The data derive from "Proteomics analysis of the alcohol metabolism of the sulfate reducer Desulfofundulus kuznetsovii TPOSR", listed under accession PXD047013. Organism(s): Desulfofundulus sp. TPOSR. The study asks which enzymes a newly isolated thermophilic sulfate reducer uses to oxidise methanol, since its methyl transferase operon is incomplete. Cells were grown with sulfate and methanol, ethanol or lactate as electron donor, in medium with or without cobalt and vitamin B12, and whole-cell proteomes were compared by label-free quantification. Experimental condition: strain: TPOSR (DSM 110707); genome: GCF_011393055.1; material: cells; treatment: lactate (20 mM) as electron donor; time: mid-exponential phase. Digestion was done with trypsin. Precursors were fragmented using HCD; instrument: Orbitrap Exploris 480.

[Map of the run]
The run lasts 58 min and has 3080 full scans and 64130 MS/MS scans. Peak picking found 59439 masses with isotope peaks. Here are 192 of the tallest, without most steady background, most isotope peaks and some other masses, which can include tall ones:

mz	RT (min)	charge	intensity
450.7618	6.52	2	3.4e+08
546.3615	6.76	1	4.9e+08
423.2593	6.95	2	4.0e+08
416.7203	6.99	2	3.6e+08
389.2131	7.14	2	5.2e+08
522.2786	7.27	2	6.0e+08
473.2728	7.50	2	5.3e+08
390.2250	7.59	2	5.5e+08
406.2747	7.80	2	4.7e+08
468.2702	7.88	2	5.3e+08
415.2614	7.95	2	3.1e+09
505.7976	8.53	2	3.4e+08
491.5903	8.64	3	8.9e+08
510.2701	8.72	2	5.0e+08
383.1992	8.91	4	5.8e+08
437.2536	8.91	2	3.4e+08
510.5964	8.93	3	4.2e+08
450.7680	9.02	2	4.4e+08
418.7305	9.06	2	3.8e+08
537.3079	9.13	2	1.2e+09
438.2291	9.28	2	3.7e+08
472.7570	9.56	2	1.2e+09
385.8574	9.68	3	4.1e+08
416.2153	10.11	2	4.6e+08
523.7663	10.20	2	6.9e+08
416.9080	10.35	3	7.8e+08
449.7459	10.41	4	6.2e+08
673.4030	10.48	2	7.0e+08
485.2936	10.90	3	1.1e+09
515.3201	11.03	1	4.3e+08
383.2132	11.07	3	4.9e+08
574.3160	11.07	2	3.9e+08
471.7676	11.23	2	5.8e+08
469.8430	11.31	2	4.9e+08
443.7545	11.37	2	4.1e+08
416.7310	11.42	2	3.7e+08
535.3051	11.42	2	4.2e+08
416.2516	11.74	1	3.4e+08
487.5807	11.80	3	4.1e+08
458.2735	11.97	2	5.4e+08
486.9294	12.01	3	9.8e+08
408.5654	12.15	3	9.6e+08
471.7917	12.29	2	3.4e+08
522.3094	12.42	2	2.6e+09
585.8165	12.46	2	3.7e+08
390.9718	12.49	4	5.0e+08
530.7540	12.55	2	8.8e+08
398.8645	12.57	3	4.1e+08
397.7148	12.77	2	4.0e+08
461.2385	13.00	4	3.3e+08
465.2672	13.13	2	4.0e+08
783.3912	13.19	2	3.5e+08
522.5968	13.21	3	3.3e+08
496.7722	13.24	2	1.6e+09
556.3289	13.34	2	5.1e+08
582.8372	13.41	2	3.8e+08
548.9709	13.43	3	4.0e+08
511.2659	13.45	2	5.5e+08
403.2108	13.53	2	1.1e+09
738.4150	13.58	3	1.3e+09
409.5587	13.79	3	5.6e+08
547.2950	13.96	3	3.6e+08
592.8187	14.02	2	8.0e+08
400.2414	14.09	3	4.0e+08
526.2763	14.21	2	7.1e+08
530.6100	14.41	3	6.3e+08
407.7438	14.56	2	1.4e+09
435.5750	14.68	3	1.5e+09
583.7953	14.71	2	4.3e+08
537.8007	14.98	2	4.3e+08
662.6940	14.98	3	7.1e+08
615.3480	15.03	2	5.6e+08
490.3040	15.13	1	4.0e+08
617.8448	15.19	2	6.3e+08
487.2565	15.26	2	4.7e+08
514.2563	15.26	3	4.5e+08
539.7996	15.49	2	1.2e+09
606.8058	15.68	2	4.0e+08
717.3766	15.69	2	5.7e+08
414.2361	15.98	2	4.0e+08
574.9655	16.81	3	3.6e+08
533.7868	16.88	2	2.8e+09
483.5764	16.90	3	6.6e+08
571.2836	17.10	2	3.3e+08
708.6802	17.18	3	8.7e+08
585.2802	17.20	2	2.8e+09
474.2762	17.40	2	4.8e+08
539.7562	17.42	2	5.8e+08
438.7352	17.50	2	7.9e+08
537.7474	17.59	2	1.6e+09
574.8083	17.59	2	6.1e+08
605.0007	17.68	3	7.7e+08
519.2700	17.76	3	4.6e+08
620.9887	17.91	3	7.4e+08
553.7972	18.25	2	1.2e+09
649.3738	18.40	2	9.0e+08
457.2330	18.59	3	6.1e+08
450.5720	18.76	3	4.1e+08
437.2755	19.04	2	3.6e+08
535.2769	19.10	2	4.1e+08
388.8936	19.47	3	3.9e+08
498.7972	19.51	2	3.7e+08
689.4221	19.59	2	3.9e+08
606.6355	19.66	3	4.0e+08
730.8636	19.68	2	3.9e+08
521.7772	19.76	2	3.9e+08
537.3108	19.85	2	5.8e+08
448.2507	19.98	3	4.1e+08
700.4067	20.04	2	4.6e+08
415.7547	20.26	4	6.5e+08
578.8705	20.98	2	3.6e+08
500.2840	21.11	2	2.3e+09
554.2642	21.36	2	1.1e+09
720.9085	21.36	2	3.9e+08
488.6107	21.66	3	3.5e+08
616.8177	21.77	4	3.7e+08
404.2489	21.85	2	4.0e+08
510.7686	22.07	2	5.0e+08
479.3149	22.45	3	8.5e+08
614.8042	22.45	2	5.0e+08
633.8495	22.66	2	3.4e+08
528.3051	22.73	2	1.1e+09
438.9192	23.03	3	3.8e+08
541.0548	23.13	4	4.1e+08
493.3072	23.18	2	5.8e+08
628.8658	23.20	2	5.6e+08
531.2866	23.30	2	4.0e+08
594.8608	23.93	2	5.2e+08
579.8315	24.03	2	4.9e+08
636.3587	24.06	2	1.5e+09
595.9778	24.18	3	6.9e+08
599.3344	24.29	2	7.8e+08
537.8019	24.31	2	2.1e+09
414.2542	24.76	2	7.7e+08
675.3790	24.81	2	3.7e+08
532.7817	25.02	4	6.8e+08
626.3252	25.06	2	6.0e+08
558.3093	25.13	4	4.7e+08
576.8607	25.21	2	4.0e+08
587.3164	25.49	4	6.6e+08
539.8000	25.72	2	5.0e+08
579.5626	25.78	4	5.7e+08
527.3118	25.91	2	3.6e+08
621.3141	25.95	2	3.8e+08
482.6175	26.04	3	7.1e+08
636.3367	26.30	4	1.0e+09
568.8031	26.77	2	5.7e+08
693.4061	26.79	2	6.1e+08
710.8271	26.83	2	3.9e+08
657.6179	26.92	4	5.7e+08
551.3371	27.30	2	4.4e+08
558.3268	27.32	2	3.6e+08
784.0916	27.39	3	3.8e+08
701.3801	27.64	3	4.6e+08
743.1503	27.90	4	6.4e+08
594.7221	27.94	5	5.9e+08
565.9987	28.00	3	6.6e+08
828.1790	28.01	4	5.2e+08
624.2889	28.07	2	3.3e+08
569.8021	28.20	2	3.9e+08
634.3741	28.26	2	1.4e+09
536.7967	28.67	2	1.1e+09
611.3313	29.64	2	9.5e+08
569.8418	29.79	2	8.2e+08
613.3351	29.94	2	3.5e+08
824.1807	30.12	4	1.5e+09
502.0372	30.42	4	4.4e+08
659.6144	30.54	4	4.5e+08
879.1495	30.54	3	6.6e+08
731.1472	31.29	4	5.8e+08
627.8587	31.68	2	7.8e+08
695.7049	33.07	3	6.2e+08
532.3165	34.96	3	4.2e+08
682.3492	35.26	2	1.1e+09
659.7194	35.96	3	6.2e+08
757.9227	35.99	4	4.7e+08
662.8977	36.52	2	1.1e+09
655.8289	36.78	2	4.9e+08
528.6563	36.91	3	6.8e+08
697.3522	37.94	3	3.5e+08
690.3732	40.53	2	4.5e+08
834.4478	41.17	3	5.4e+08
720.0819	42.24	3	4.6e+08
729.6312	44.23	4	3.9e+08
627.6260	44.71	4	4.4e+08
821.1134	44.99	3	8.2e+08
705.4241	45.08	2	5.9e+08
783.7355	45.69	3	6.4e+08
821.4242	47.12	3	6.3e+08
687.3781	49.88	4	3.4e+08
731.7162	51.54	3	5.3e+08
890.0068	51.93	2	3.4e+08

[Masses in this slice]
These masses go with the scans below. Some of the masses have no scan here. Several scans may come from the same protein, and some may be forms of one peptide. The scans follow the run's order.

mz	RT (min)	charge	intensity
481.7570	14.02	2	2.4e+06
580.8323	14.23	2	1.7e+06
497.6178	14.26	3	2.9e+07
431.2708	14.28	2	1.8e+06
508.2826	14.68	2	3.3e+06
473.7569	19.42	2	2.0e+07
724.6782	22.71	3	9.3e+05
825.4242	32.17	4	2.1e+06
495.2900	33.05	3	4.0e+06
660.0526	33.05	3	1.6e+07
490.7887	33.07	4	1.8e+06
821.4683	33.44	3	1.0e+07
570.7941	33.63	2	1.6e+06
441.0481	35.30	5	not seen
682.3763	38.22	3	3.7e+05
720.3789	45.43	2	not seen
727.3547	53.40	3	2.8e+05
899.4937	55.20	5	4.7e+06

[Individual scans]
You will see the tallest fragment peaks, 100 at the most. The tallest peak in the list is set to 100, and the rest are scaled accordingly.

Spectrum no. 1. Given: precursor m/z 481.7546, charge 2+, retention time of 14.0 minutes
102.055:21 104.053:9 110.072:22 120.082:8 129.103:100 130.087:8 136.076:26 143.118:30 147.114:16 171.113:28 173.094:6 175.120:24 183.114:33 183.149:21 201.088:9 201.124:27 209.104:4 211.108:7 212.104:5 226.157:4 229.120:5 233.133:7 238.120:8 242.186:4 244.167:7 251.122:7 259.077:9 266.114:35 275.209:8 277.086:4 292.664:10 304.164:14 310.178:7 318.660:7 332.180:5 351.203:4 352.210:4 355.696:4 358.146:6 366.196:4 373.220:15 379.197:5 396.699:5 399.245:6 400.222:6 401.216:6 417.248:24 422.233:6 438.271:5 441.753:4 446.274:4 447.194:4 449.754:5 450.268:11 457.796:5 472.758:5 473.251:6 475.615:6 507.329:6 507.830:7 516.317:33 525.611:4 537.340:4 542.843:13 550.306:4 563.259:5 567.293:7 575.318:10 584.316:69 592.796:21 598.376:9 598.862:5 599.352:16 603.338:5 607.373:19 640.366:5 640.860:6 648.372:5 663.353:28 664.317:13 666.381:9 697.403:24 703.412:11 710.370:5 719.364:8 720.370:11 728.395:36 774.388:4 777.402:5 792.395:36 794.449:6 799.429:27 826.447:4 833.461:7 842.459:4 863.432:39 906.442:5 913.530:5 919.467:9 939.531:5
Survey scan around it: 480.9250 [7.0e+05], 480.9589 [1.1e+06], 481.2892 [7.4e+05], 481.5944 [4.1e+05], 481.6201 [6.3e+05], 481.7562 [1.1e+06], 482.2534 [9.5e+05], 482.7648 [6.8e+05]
Hits:
1) VAEM[Oxidation]VLER, probability 99%
From: Transcription termination factor Rho (rho, A0A1M6KCL8, Desulfofundulus thermosubterraneus)
Annotated peaks: E immonium (102.055) | M immonium (104.053) | a2 (143.118) | b2 (171.113) | y1 (175.120) | y2 (304.164) | y5^2 (332.180) | y6^2 (396.699) | y3-17 (400.222) | y3 (417.248) | b4 (447.194) | parent-64^2 (449.754) | y4 (516.317) | y5-64 (599.352) | y5 (663.353) | y6-64 (728.395) | y6-18 (774.388) | y6 (792.395) | y7 (863.432)

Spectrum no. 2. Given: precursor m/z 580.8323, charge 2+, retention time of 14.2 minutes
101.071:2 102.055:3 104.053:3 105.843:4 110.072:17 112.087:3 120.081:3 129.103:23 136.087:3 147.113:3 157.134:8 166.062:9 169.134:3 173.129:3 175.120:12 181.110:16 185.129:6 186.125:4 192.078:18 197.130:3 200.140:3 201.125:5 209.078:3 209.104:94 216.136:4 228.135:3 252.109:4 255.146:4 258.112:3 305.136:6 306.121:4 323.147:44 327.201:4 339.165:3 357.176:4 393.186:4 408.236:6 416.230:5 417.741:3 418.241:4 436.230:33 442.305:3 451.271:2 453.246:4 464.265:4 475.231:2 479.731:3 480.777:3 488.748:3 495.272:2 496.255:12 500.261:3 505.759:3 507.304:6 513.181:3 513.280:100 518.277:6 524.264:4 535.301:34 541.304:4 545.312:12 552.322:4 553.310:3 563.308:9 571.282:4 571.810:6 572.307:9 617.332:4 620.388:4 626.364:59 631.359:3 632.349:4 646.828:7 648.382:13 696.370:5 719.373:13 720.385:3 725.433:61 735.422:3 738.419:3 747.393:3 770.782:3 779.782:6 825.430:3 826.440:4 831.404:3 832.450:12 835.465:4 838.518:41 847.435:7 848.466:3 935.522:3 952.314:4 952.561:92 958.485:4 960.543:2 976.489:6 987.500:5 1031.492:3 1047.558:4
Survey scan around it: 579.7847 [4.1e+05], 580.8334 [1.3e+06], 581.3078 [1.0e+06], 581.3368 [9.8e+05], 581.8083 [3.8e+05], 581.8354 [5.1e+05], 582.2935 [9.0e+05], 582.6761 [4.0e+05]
Hits:
1) AHNLVIPPSGR, probability 99%
From: Transcription termination factor Rho (rho, A0A1M6KCL8, Desulfofundulus thermosubterraneus)
Annotated peaks: H immonium (110.072) | R-17 immonium (112.087) | y1 (175.120) | a2 (181.110) | internal NL-28 (200.140) | b2 (209.104) | internal NL (228.135) | internal HN (252.109) | b3-18 (305.136) | b3-17 (306.121) | b3 (323.147) | internal NLV (327.201) | internal PPSG (339.165) | a4 (408.236) | y4 (416.230) | b4 (436.230) | internal HNLV (464.265) | y5-18 (495.272) | y5-17 (496.255) | a5 (507.304) | y5 (513.280) | b5-17 (518.277) | b5 (535.301) | y10^2 (545.312) | a6 (620.388) | y6 (626.364) | b6-17 (631.359) | b6 (648.382) | y7 (725.433) | y8 (838.518) | y9 (952.561)

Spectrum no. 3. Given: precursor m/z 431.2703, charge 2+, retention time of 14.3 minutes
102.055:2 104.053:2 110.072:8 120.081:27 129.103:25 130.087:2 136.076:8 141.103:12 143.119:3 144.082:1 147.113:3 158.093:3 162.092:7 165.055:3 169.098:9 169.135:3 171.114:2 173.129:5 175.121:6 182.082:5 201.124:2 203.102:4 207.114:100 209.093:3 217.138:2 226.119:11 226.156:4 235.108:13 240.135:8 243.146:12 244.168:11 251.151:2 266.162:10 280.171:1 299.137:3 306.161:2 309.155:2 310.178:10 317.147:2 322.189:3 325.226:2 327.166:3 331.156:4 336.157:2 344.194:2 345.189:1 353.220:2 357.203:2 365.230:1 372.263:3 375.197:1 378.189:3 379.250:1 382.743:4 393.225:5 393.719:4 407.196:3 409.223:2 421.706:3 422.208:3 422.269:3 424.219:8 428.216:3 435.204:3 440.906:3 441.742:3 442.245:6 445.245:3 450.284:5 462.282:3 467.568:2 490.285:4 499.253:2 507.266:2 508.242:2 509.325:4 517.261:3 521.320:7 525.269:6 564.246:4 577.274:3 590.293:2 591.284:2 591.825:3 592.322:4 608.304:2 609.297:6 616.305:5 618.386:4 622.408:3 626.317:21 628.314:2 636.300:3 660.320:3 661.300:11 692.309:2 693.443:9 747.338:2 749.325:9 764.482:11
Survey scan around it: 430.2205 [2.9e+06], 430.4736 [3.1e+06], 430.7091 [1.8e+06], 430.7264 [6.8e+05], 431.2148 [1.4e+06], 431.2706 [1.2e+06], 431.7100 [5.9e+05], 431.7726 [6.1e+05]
Hits:
1) PAALHKPK, probability 99%
From: Transcription termination factor Rho (rho, A0A1M6KCL8, Desulfofundulus thermosubterraneus)
Annotated peaks: H immonium (110.072) | y1-18 (129.103) | y1-17 (130.087) | a2 (141.103) | y1 (147.113) | b2 (169.098) | y2-18 (226.156) | b3 (240.135) | y2 (244.168) | a4 (325.226) | b4 (353.220) | y3 (372.263) | y7^2 (382.743) | parent-18^2 (422.269) | a5 (462.282) | b5 (490.285) | y4 (509.325) | y5 (622.408) | y6 (693.443) | y7 (764.482)

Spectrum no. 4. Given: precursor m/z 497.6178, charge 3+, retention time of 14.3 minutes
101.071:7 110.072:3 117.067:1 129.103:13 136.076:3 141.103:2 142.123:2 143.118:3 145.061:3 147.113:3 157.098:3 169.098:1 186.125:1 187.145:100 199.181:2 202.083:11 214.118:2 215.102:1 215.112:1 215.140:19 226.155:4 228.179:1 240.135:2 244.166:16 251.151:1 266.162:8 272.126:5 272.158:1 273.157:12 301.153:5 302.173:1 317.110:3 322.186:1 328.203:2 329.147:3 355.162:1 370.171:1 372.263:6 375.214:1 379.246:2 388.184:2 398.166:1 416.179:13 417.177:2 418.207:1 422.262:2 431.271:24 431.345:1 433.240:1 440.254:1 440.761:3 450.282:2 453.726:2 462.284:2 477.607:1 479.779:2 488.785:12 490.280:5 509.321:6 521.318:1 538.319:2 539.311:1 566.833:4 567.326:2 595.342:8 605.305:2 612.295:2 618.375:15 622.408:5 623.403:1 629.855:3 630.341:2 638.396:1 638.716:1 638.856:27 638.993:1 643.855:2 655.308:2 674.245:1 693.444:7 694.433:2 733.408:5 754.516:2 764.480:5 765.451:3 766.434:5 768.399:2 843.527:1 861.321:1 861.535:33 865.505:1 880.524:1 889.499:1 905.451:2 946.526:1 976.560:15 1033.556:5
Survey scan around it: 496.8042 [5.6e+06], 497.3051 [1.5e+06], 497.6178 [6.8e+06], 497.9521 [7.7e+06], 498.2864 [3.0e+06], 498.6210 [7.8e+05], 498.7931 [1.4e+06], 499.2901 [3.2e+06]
Compared with scan 3, the neutral mass is about 629.31 Da heavier. The two peak together, so the shorter may have broken off the longer in the ion source. Shared peaks include that scan's y1, y2, y3, y4, y5, y6 and y7.
Hits:
1) TLSGGVDPAALHKPK, probability 99%
From: Transcription termination factor Rho (rho, A0A1M6KCL8, Desulfofundulus thermosubterraneus)
Annotated peaks: H immonium (110.072) | internal SG-28 (117.067) | y1-18 (129.103) | internal PA-28 (141.103) | internal SG (145.061) | y1 (147.113) | internal GV (157.098) | internal PA (169.098) | a2 (187.145) | internal SGG (202.083) | internal GGV (214.118) | internal VD (215.102) | b2 (215.140) | y2-18 (226.155) | internal PAA (240.135) | y2 (244.166) | internal LH (251.151) | internal HK (266.162) | internal GVD (272.126) | internal SGGV (301.153) | b3 (302.173) | internal ALH (322.186) | internal GGVD (329.147) | internal DPAA (355.162) | y3 (372.263) | internal LHK (379.246) | y8^2 (431.271) | internal ALHK (450.282) | y9-18^2 (479.779) | y9^2 (488.785) | internal PAALH (490.280) | y4 (509.321) | y10^2 (538.319) | y11^2 (566.833) | y12^2 (595.342) | b7-18 (612.295) | internal PAALHK (618.375) | y5 (622.408) | y13-18^2 (629.855) | y13-17^2 (630.341) | y13^2 (638.856) | y6 (693.444) | y7 (764.480) | y8 (861.535) | y9 (976.560)

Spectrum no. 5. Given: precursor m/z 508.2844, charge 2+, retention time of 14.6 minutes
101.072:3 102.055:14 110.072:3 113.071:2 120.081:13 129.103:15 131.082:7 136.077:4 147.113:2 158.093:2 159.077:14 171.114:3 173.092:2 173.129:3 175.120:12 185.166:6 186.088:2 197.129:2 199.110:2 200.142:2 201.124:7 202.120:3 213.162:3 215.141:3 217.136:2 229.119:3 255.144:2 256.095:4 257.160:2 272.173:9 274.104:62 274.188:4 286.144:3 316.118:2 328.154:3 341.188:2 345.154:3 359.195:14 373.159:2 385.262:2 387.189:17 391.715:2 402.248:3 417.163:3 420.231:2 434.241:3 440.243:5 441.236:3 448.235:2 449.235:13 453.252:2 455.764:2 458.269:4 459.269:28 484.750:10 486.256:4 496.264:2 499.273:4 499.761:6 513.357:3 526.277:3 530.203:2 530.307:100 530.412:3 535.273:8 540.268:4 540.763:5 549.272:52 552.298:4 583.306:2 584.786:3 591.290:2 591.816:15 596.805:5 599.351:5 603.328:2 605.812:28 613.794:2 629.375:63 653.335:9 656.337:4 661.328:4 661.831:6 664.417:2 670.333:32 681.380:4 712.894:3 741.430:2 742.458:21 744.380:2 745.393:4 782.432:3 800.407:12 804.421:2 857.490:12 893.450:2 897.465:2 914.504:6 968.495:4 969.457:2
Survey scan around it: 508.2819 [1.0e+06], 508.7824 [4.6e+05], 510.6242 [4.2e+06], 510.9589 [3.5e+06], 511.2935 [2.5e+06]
Hits:
1) TGDLVAGQVR, probability 99%
From: Transcription termination factor Rho (rho, A0A1M6KCL8, Desulfofundulus thermosubterraneus)
Annotated peaks: Q immonium (101.072) | a2 (131.082) | y1-17 (158.093) | b2 (159.077) | internal VA (171.114) | y1 (175.120) | internal LV-28 (185.166) | internal GQ (186.088) | internal DL-28 (201.124) | internal LV (213.162) | internal DL (229.119) | b3-18 (256.095) | y2-17 (257.160) | b3 (274.104) | y2 (274.188) | a4 (359.195) | b4 (387.189) | y3 (402.248) | y4 (459.269) | b5 (486.256) | parent-18^2 (499.273) | y5 (530.307) | y6 (629.375) | y7 (742.458) | y8 (857.490) | y9 (914.504)

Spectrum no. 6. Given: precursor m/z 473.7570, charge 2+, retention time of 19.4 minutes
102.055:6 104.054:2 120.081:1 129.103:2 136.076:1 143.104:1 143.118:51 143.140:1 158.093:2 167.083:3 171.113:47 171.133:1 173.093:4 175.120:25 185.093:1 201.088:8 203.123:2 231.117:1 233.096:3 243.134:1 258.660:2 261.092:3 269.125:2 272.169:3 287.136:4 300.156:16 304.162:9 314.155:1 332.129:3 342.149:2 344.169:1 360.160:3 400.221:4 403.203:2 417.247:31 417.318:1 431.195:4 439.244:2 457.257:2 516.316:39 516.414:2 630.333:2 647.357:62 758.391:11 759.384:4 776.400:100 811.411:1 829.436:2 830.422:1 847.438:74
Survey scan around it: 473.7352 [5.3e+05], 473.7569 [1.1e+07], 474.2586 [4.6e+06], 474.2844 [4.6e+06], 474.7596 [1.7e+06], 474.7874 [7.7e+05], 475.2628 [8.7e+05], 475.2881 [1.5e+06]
Against scan 1, the neutral mass is about 16.00 Da lighter. Recurring here: scan 1's b2, y1, y2, y3 and y4. Moved by the same mass: that scan's b4 to 431.195, y5 to 647.357, y6 to 776.400, y7 to 847.438.
Hits:
1) VAEMVLER, probability 99%
From: Transcription termination factor Rho (rho, A0A1M6KCL8, Desulfofundulus thermosubterraneus)
Annotated peaks: E immonium (102.055) | M immonium (104.054) | a2 (143.118) | y1-17 (158.093) | b2 (171.113) | internal AE-28 (173.093) | y1 (175.120) | internal AE (201.088) | internal MV-28 (203.123) | internal MV (231.117) | internal EM-28 (233.096) | internal LE (243.134) | y4^2 (258.660) | internal EM (261.092) | y2-17 (287.136) | b3 (300.156) | y2 (304.162) | internal AEM (332.129) | internal EMV-18 (342.149) | internal EMV (360.160) | y3-17 (400.221) | a4 (403.203) | y3 (417.247) | b4 (431.195) | y4 (516.316) | y5-17 (630.333) | y5 (647.357) | y6-18 (758.391) | y6 (776.400) | y7 (847.438)

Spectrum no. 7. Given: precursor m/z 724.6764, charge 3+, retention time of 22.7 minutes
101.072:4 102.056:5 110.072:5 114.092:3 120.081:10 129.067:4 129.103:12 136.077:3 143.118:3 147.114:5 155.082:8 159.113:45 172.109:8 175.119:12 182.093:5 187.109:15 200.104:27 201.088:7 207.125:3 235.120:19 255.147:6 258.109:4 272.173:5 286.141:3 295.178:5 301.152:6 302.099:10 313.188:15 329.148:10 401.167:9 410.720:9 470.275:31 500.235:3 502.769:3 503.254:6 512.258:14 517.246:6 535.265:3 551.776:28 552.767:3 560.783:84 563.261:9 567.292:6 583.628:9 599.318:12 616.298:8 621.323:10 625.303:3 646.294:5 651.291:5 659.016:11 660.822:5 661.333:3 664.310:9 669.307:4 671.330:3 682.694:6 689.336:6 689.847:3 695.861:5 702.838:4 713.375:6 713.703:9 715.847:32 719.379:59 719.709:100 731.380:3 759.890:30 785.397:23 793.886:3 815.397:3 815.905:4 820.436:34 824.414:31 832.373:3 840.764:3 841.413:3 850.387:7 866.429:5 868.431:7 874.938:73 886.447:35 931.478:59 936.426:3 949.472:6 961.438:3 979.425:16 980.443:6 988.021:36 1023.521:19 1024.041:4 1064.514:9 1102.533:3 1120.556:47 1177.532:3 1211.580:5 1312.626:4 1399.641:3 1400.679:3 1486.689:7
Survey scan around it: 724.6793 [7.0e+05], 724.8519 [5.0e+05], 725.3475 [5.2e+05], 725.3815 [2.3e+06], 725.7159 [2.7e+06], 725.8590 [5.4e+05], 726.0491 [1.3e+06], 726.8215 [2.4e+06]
Hits:
1) SVDGEVVSSTFDEPPENHVK, probability 90%
From: Transcription termination factor Rho (rho, A0A1M6KCL8, Desulfofundulus thermosubterraneus)
Annotated peaks: E immonium (102.056) | H immonium (110.072) | F immonium (120.081) | y1-18 (129.103) | y1 (147.114) | a2 (159.113) | b2 (187.109) | y7^2 (410.720) | y7 (820.436) | y8-18 (931.478) | y8 (949.472) | b10 (961.438) | y9 (1064.514) | y10 (1211.580) | y11 (1312.626) | y12 (1399.641) | y13 (1486.689)

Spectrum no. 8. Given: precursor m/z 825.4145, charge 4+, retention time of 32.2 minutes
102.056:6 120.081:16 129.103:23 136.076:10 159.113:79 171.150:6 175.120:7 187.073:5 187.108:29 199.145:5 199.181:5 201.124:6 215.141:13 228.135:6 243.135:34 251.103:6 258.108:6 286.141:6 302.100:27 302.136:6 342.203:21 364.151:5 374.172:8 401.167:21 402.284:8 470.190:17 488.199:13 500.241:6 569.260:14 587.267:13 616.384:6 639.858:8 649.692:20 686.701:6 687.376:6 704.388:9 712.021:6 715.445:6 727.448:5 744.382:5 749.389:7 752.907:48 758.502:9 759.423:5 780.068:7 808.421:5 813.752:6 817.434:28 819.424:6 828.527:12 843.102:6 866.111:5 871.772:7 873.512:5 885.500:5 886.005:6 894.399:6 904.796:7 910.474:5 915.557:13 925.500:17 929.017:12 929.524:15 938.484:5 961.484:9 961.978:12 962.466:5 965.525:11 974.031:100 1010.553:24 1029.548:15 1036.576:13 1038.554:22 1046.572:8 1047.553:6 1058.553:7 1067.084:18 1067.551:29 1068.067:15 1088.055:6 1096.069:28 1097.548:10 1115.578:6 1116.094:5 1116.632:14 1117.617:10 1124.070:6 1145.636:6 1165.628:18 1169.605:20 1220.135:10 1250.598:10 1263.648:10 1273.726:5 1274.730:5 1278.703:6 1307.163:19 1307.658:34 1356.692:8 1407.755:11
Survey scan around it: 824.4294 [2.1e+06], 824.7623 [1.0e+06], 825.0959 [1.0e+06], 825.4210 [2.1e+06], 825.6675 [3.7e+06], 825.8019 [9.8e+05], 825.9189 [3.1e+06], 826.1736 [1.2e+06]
Compared with scan 7, the neutral mass is about 1126.62 Da heavier. Recurring here: scan 7's b2. Shifted by that mass, divided by the ion's charge: scan 7's y1 to 1273.726 (y11 here), y7^2 to 974.031 (y17^2 here).
Hits:
1) SVDGEVVSSTFDEPPENHVKVAEMVLERAK, probability 99%
From: Transcription termination factor Rho (rho, A0A1M6KCL8, Desulfofundulus thermosubterraneus)
Annotated peaks: E immonium (102.056) | F immonium (120.081) | y1-18 (129.103) | a2 (159.113) | internal VV-28 (171.150) | internal GE (187.073) | b2 (187.108) | internal VV (199.145) | y2-17 (201.124) | internal LE-28 (215.141) | internal LE (243.135) | internal GEV (286.141) | internal DGE (302.100) | b3 (302.136) | internal VLE (342.203) | internal TFD (364.151) | internal VDGE (401.167) | b5-18 (470.190) | b5 (488.199) | b6-18 (569.260) | b6 (587.267) | y5 (616.384) | y17^3 (649.692) | y6 (715.445) | y20^3 (780.068) | y21^3 (813.752) | y23^3 (871.772) | y24^3 (904.796) | y16^2 (925.500) | y17-17^2 (965.525) | y17^2 (974.031) | y9-17 (1029.548) | y18^2 (1038.554) | y9 (1046.572) | y19^2 (1096.069) | y10 (1145.636) | y20^2 (1169.605) | y21^2 (1220.135) | y22^2 (1263.648) | y11 (1273.726) | y11 isotope (1274.730) | y23^2 (1307.163) | y23^2 isotope (1307.658) | y24^2 (1356.692)

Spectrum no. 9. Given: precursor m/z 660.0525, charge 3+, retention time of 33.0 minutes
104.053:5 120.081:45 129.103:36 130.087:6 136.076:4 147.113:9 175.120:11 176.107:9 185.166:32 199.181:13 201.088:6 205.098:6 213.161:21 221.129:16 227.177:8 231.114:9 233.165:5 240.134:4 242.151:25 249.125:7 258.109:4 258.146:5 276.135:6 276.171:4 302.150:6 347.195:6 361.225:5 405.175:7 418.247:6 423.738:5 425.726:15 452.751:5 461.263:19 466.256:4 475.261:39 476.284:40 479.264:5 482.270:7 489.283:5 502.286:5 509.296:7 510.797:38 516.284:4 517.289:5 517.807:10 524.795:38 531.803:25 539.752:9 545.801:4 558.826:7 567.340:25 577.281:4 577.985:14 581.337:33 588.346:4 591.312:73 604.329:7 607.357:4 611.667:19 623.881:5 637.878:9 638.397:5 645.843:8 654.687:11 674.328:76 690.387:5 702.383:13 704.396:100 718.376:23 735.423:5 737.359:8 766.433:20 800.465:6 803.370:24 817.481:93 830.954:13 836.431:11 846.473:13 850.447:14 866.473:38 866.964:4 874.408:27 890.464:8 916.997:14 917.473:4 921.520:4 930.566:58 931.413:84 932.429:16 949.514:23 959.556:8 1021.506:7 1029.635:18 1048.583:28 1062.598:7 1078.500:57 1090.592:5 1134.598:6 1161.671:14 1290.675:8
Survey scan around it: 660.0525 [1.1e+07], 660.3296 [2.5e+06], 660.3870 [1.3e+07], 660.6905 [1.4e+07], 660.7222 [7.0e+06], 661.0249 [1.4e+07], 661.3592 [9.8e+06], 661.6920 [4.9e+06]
Hits:
1) LVEHKQDVVILLDSITR, probability 99%
From: Transcription termination factor Rho (rho, A0A1M6KCL8, Desulfofundulus thermosubterraneus)
Annotated peaks: y1 (175.120) | a2 (185.166) | internal IL-28 (199.181) | b2 (213.161) | internal IL (227.177) | b4^2 (240.134) | y2 (276.171) | b7^2 (425.726) | b8-18^2 (466.256) | b8^2 (475.261) | y4 (476.284) | b4 (479.264) | b9-17^2 (516.284) | b9^2 (524.795) | b10^2 (581.337) | y5 (591.312) | b5 (607.357) | b11^2 (637.878) | y6 (704.396) | b6 (735.423) | y7 (817.481) | b7 (850.447) | a8 (921.520) | y8 (930.566) | b8 (949.514) | y9 (1029.635) | b9 (1048.583) | b10 (1161.671)
Looks chimeric with: FTAEKIAEMLKNSGIAEK [z=3] - y1 (147.113) | b2 (249.125) | y3 (347.195) | y6 (604.329) | b6 (690.387) | y7 (718.376) | y8 (846.473) | b8 (890.464) | y9 (959.556) | b9 (1021.506) | y10 (1090.592) | b10 (1134.598) | y12 (1290.675)

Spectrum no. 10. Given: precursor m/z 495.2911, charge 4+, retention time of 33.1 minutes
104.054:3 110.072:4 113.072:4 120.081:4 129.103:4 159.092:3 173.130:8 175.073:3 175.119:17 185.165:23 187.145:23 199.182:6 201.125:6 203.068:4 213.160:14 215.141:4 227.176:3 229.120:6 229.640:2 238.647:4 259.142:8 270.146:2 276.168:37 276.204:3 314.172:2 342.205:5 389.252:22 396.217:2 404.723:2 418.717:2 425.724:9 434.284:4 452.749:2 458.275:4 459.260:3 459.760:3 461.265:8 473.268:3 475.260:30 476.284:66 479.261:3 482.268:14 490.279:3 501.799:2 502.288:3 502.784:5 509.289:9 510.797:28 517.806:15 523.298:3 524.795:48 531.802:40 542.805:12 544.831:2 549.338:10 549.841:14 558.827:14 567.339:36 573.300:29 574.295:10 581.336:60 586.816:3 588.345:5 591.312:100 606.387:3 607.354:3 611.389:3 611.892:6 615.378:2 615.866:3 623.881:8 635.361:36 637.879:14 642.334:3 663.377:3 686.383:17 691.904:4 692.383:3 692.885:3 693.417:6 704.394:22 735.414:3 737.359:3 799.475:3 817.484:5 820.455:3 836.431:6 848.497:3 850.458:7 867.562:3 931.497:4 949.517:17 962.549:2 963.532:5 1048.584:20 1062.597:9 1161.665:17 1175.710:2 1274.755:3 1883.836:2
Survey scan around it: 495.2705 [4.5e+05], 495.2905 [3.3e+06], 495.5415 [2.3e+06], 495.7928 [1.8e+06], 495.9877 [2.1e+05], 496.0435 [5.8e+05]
Same neutral mass as scan 9, at another charge and at about the same time. The peaks in common include scan 9's b10^2, b11^2, y1, y2, y4, y5, y6 and y7.
Hits:
1) LVEHKQDVVILLDSITR, probability 99%
From: Transcription termination factor Rho (rho, A0A1M6KCL8, Desulfofundulus thermosubterraneus)
Annotated peaks: H immonium (110.072) | internal SI-28 (173.130) | internal DS-28 (175.073) | y1 (175.119) | a2 (185.165) | internal IT-28 (187.145) | internal IL-28 (199.182) | internal SI (201.125) | internal DS (203.068) | b2 (213.160) | internal IT (215.141) | internal IL (227.176) | internal VE (229.120) | y4-18^2 (229.640) | y4^2 (238.647) | y2-17 (259.142) | y2 (276.168) | internal DVV (314.172) | b3 (342.205) | y3 (389.252) | b7^2 (425.724) | y4-18 (458.275) | y4-17 (459.260) | b8^2 (475.260) | y4 (476.284) | b4 (479.261) | b9^2 (524.795) | y5-18 (573.300) | b10^2 (581.336) | y5 (591.312) | b5 (607.354) | b11^2 (637.879) | y6 (704.394) | b6 (735.414) | y7-18 (799.475) | y7 (817.484) | b8-18 (931.497) | b8 (949.517) | b9 (1048.584) | b10 (1161.665) | b11 (1274.755)

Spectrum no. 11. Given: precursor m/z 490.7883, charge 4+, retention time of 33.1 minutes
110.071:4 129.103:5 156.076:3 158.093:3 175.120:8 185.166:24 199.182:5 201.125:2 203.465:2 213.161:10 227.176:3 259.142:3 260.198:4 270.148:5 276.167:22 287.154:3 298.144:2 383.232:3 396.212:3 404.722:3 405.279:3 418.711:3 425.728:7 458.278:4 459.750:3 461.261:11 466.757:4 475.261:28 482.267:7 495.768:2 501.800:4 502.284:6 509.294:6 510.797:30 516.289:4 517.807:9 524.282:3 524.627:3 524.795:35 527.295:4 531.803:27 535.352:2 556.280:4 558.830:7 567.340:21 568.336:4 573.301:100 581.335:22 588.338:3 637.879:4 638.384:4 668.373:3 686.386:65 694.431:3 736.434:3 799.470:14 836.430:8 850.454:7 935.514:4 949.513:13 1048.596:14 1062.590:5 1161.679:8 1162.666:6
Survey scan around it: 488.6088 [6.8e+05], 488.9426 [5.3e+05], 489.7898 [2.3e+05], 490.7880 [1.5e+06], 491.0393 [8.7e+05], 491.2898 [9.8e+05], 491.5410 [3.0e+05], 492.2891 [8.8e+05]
Compared with scan 10, the neutral mass is about 18.01 Da lighter. The peaks in common include that scan's b8, b8^2, b9^2, b10, b10^2, b11^2, y1 and y2. Shifted by that mass: scan 10's y4 to 458.278, y5 to 573.301, y6 to 686.386, y7 to 799.470.
Hits:
1) LVEHKQDVVILLDS[Dehydrated]ITR, probability 80%
2) LVEHKQDVVILLD[Dehydrated]SITR, probability 5%
3) another sequence or form, probability 15%
Positional isomers that this scan does not fully resolve.
From: Transcription termination factor Rho (rho, A0A1M6KCL8, Desulfofundulus thermosubterraneus)
Annotated peaks, taking the likeliest candidate: H immonium (110.071) | y1-17 (158.093) | y1 (175.120) | a2 (185.166) | internal IL-28 (199.182) | b2 (213.161) | internal IL (227.176) | y2-17 (259.142) | y2 (276.167) | y5^2 (287.154) | internal LDS[Dehydrated] (298.144) | b7^2 (425.728) | y4 (458.278) | b8^2 (475.261) | b14^3 (524.627) | b9^2 (524.795) | y5-17 (556.280) | y5 (573.301) | b10^2 (581.335) | b11^2 (637.879) | b11^2 isotope (638.384) | y6-18 (668.373) | y6 (686.386) | y7 (799.470) | b7 (850.454) | b8 (949.513) | b10 (1161.679)

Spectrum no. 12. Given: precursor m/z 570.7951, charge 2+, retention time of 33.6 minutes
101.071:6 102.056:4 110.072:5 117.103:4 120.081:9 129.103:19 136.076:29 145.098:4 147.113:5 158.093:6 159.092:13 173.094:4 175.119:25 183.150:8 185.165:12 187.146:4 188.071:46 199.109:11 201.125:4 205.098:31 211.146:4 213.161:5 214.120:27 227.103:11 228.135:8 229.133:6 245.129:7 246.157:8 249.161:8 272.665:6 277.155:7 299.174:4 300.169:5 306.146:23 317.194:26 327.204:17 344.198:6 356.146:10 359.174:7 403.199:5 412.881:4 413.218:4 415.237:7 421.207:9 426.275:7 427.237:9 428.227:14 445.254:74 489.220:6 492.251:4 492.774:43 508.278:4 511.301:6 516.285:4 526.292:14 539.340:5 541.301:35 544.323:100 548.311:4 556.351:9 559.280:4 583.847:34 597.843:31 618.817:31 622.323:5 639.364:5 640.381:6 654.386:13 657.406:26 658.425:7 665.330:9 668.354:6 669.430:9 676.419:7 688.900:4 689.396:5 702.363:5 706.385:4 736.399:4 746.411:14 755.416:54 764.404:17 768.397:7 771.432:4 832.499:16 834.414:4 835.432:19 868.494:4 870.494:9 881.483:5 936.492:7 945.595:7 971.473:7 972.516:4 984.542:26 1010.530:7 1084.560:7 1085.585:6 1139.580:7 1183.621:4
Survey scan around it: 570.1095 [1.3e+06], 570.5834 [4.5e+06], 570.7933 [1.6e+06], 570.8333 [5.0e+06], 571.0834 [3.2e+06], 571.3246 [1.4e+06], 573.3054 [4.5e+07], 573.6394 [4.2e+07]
Hits:
1) KYEPFVATW, probability 90%
From: CRISPR-associated endonuclease Cas1 (cas1, A0A1M6MFC4, Desulfofundulus thermosubterraneus)
Annotated peaks: E immonium (102.056) | F immonium (120.081) | Y immonium (136.076) | W immonium (159.092) | y1 (205.098) | y2 (306.146) | y3-18 (359.174) | b3-18 (403.199) | b3 (421.207) | b5 (665.330) | y6-18 (702.363) | b6 (764.404) | b7 (835.432) | b8 (936.492)
Looks chimeric with: VNIVLHGHNPILSDIIVQAAR [z=4] - y1 (175.119) | b2 (214.120) | y2 (246.157) | y3 (317.194) | b3 (327.204) | b4 (426.275) | y4 (445.254) | y5 (544.323) | y6 (657.406) | b6 (676.419) | b8 (870.494) | b9 (984.542)

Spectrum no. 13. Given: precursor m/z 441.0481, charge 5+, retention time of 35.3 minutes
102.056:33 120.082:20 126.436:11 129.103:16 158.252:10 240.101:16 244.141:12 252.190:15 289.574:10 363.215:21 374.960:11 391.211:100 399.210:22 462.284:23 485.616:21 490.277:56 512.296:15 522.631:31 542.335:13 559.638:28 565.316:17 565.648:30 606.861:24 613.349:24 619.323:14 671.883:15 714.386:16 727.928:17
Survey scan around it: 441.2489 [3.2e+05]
Hits:
1) RSFVEQLEEKLKTTISHR, probability 99%
From: CRISPR-associated endonuclease Cas1 (cas1, A0A1M6MFC4, Desulfofundulus thermosubterraneus)
Annotated peaks: E immonium (102.056) | F immonium (120.082) | b2 (244.141) | a3 (363.215) | b3 (391.211) | y3 (399.210) | a4 (462.284) | y12^3 (485.616) | b4 (490.277) | y4 (512.296) | y9^2 (542.335) | y10^2 (606.861) | y5 (613.349) | b5 (619.323) | y6 (714.386) | y12^2 (727.928)

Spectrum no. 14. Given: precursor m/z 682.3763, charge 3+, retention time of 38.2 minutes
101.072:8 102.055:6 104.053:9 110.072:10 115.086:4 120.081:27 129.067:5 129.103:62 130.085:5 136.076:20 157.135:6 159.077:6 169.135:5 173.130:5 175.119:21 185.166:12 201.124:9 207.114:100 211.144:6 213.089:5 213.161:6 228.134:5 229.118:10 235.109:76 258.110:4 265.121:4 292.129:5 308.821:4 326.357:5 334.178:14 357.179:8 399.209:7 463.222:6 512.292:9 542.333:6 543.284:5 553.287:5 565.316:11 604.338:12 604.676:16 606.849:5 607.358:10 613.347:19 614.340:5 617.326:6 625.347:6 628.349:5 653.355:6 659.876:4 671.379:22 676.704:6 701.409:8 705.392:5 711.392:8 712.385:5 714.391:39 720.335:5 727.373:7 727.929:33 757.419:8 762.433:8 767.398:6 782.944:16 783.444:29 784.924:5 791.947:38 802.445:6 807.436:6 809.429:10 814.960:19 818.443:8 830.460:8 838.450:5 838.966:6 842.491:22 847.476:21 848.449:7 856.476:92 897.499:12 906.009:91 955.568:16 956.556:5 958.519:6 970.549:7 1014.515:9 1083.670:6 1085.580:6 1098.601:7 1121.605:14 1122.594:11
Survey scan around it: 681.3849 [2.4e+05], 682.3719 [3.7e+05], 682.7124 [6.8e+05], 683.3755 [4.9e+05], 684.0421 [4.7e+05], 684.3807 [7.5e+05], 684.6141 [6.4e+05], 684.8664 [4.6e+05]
Relative to scan 13, this peptide measures about 156.10 Da lighter. The peaks in common include that scan's y3, y4, y5, y6, y9^2, y10^2 and y12^2. Moved by the same mass: that scan's b3 to 235.109 (b2 here), b4 to 334.178 (b3 here), b5 to 463.222 (b4 here).
Hits:
1) SFVEQLEEKLKTTISHR, probability 99%
From: CRISPR-associated endonuclease Cas1 (cas1, A0A1M6MFC4, Desulfofundulus thermosubterraneus)
Annotated peaks: Q immonium (101.072) | E immonium (102.055) | H immonium (110.072) | F immonium (120.081) | internal IS-28 (173.130) | y1 (175.119) | internal IS (201.124) | a2 (207.114) | internal VE (229.118) | b2 (235.109) | internal EQ (258.110) | b3 (334.178) | internal VEQ (357.179) | y3 (399.209) | b4 (463.222) | y4 (512.292) | y9^2 (542.333) | y15^3 (604.338) | y15^3 isotope (604.676) | y10^2 (606.849) | y5 (613.347) | y11^2 (671.379) | parent-17^3 (676.704) | y6 (714.391) | y12^2 (727.929) | b13^2 (767.398) | y13-18^2 (782.944) | y13-17^2 (783.444) | y13^2 (791.947) | b14-18^2 (814.960) | y7 (842.491) | y14-18^2 (847.476) | y14^2 (856.476) | y15-17^2 (897.499) | y15^2 (906.009) | y8 (955.568) | y16-18^2 (970.549) | y9 (1083.670)

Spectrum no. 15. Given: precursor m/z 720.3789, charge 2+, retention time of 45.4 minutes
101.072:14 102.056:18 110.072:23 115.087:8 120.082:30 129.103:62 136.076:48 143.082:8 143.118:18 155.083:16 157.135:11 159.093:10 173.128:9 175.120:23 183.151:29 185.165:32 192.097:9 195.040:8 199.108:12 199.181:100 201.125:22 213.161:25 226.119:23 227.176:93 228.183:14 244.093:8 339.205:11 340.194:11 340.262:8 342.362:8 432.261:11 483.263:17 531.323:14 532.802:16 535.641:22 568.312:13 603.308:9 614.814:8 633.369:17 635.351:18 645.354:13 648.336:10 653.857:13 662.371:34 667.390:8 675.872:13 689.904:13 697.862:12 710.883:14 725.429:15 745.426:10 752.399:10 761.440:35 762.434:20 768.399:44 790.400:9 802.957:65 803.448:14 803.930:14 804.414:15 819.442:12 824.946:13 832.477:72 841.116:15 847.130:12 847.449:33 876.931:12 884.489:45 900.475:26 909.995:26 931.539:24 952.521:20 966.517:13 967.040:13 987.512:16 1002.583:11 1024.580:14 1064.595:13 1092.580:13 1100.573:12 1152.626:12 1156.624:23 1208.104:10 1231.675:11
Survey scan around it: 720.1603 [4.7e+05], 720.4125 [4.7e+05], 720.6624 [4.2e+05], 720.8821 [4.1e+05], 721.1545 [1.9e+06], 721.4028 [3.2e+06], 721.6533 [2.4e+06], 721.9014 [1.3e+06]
Hits: unknown

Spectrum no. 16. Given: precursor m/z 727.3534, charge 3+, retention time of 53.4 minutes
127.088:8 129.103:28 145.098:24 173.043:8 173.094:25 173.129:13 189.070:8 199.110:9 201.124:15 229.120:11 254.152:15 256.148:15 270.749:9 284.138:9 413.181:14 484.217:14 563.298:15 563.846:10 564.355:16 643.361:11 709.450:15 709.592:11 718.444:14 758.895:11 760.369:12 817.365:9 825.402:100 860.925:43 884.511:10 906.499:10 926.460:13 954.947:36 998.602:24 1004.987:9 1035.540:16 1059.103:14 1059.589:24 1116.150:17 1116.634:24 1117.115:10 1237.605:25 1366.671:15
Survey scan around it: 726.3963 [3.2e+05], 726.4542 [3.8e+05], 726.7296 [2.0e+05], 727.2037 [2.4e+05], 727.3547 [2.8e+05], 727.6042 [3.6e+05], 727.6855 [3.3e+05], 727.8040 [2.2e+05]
Hits:
1) ATVGMAPWEAMEMLVERMK, probability 99%
From: Transcription termination factor Rho (rho, A0A1M6KCL8, Desulfofundulus thermosubterraneus)
Annotated peaks: y1-18 (129.103) | a2 (145.098) | b2 (173.094) | internal TV-28 (173.129) | internal GM (189.070) | internal TV (201.124) | internal VE (229.120) | b3-18 (254.152) | y4 (563.298) | y13^2 (825.402) | y14^2 (860.925) | y7 (906.499) | y15^2 (926.460) | y16^2 (954.947) | y8 (1035.540) | y10 (1237.605) | y11 (1366.671)

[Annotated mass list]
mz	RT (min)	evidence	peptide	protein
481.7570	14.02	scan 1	VAEM[Oxidation]VLER	rho
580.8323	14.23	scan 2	AHNLVIPPSGR	rho
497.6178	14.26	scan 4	TLSGGVDPAALHKPK	rho
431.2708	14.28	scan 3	PAALHKPK	rho
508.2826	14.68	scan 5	TGDLVAGQVR	rho
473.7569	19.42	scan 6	VAEMVLER	rho
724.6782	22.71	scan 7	SVDGEVVSSTFDEPPENHVK	rho
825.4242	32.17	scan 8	SVDGEVVSSTFDEPPENHVKVAEMVLERAK	rho
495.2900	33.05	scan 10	LVEHKQDVVILLDSITR	rho
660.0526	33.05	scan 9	LVEHKQDVVILLDSITR	rho
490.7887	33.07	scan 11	LVEHKQDVVILLDS[Dehydrated]ITR (site uncertain)	rho
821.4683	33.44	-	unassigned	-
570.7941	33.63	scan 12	KYEPFVATW	cas1
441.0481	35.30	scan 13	RSFVEQLEEKLKTTISHR	cas1
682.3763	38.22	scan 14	SFVEQLEEKLKTTISHR	cas1
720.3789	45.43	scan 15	unassigned	-
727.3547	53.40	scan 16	ATVGMAPWEAMEMLVERMK	rho
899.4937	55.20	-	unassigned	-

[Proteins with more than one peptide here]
- Scans 1, 2, 3, 4, 5, 6, 7, 8, 9, 10, 11 and 16: 9 peptides of Transcription termination factor Rho (rho, A0A1M6KCL8, Desulfofundulus thermosubterraneus). These scans cover residues 81-90, 207-236, 238-254, 258-283 and 371-389 of its 428 residues.
- Scans 12, 13 and 14: 3 peptides of CRISPR-associated endonuclease Cas1 (cas1, A0A1M6MFC4, Desulfofundulus thermosubterraneus). These scans cover residues 278-295 and 323-331 of its 331 residues.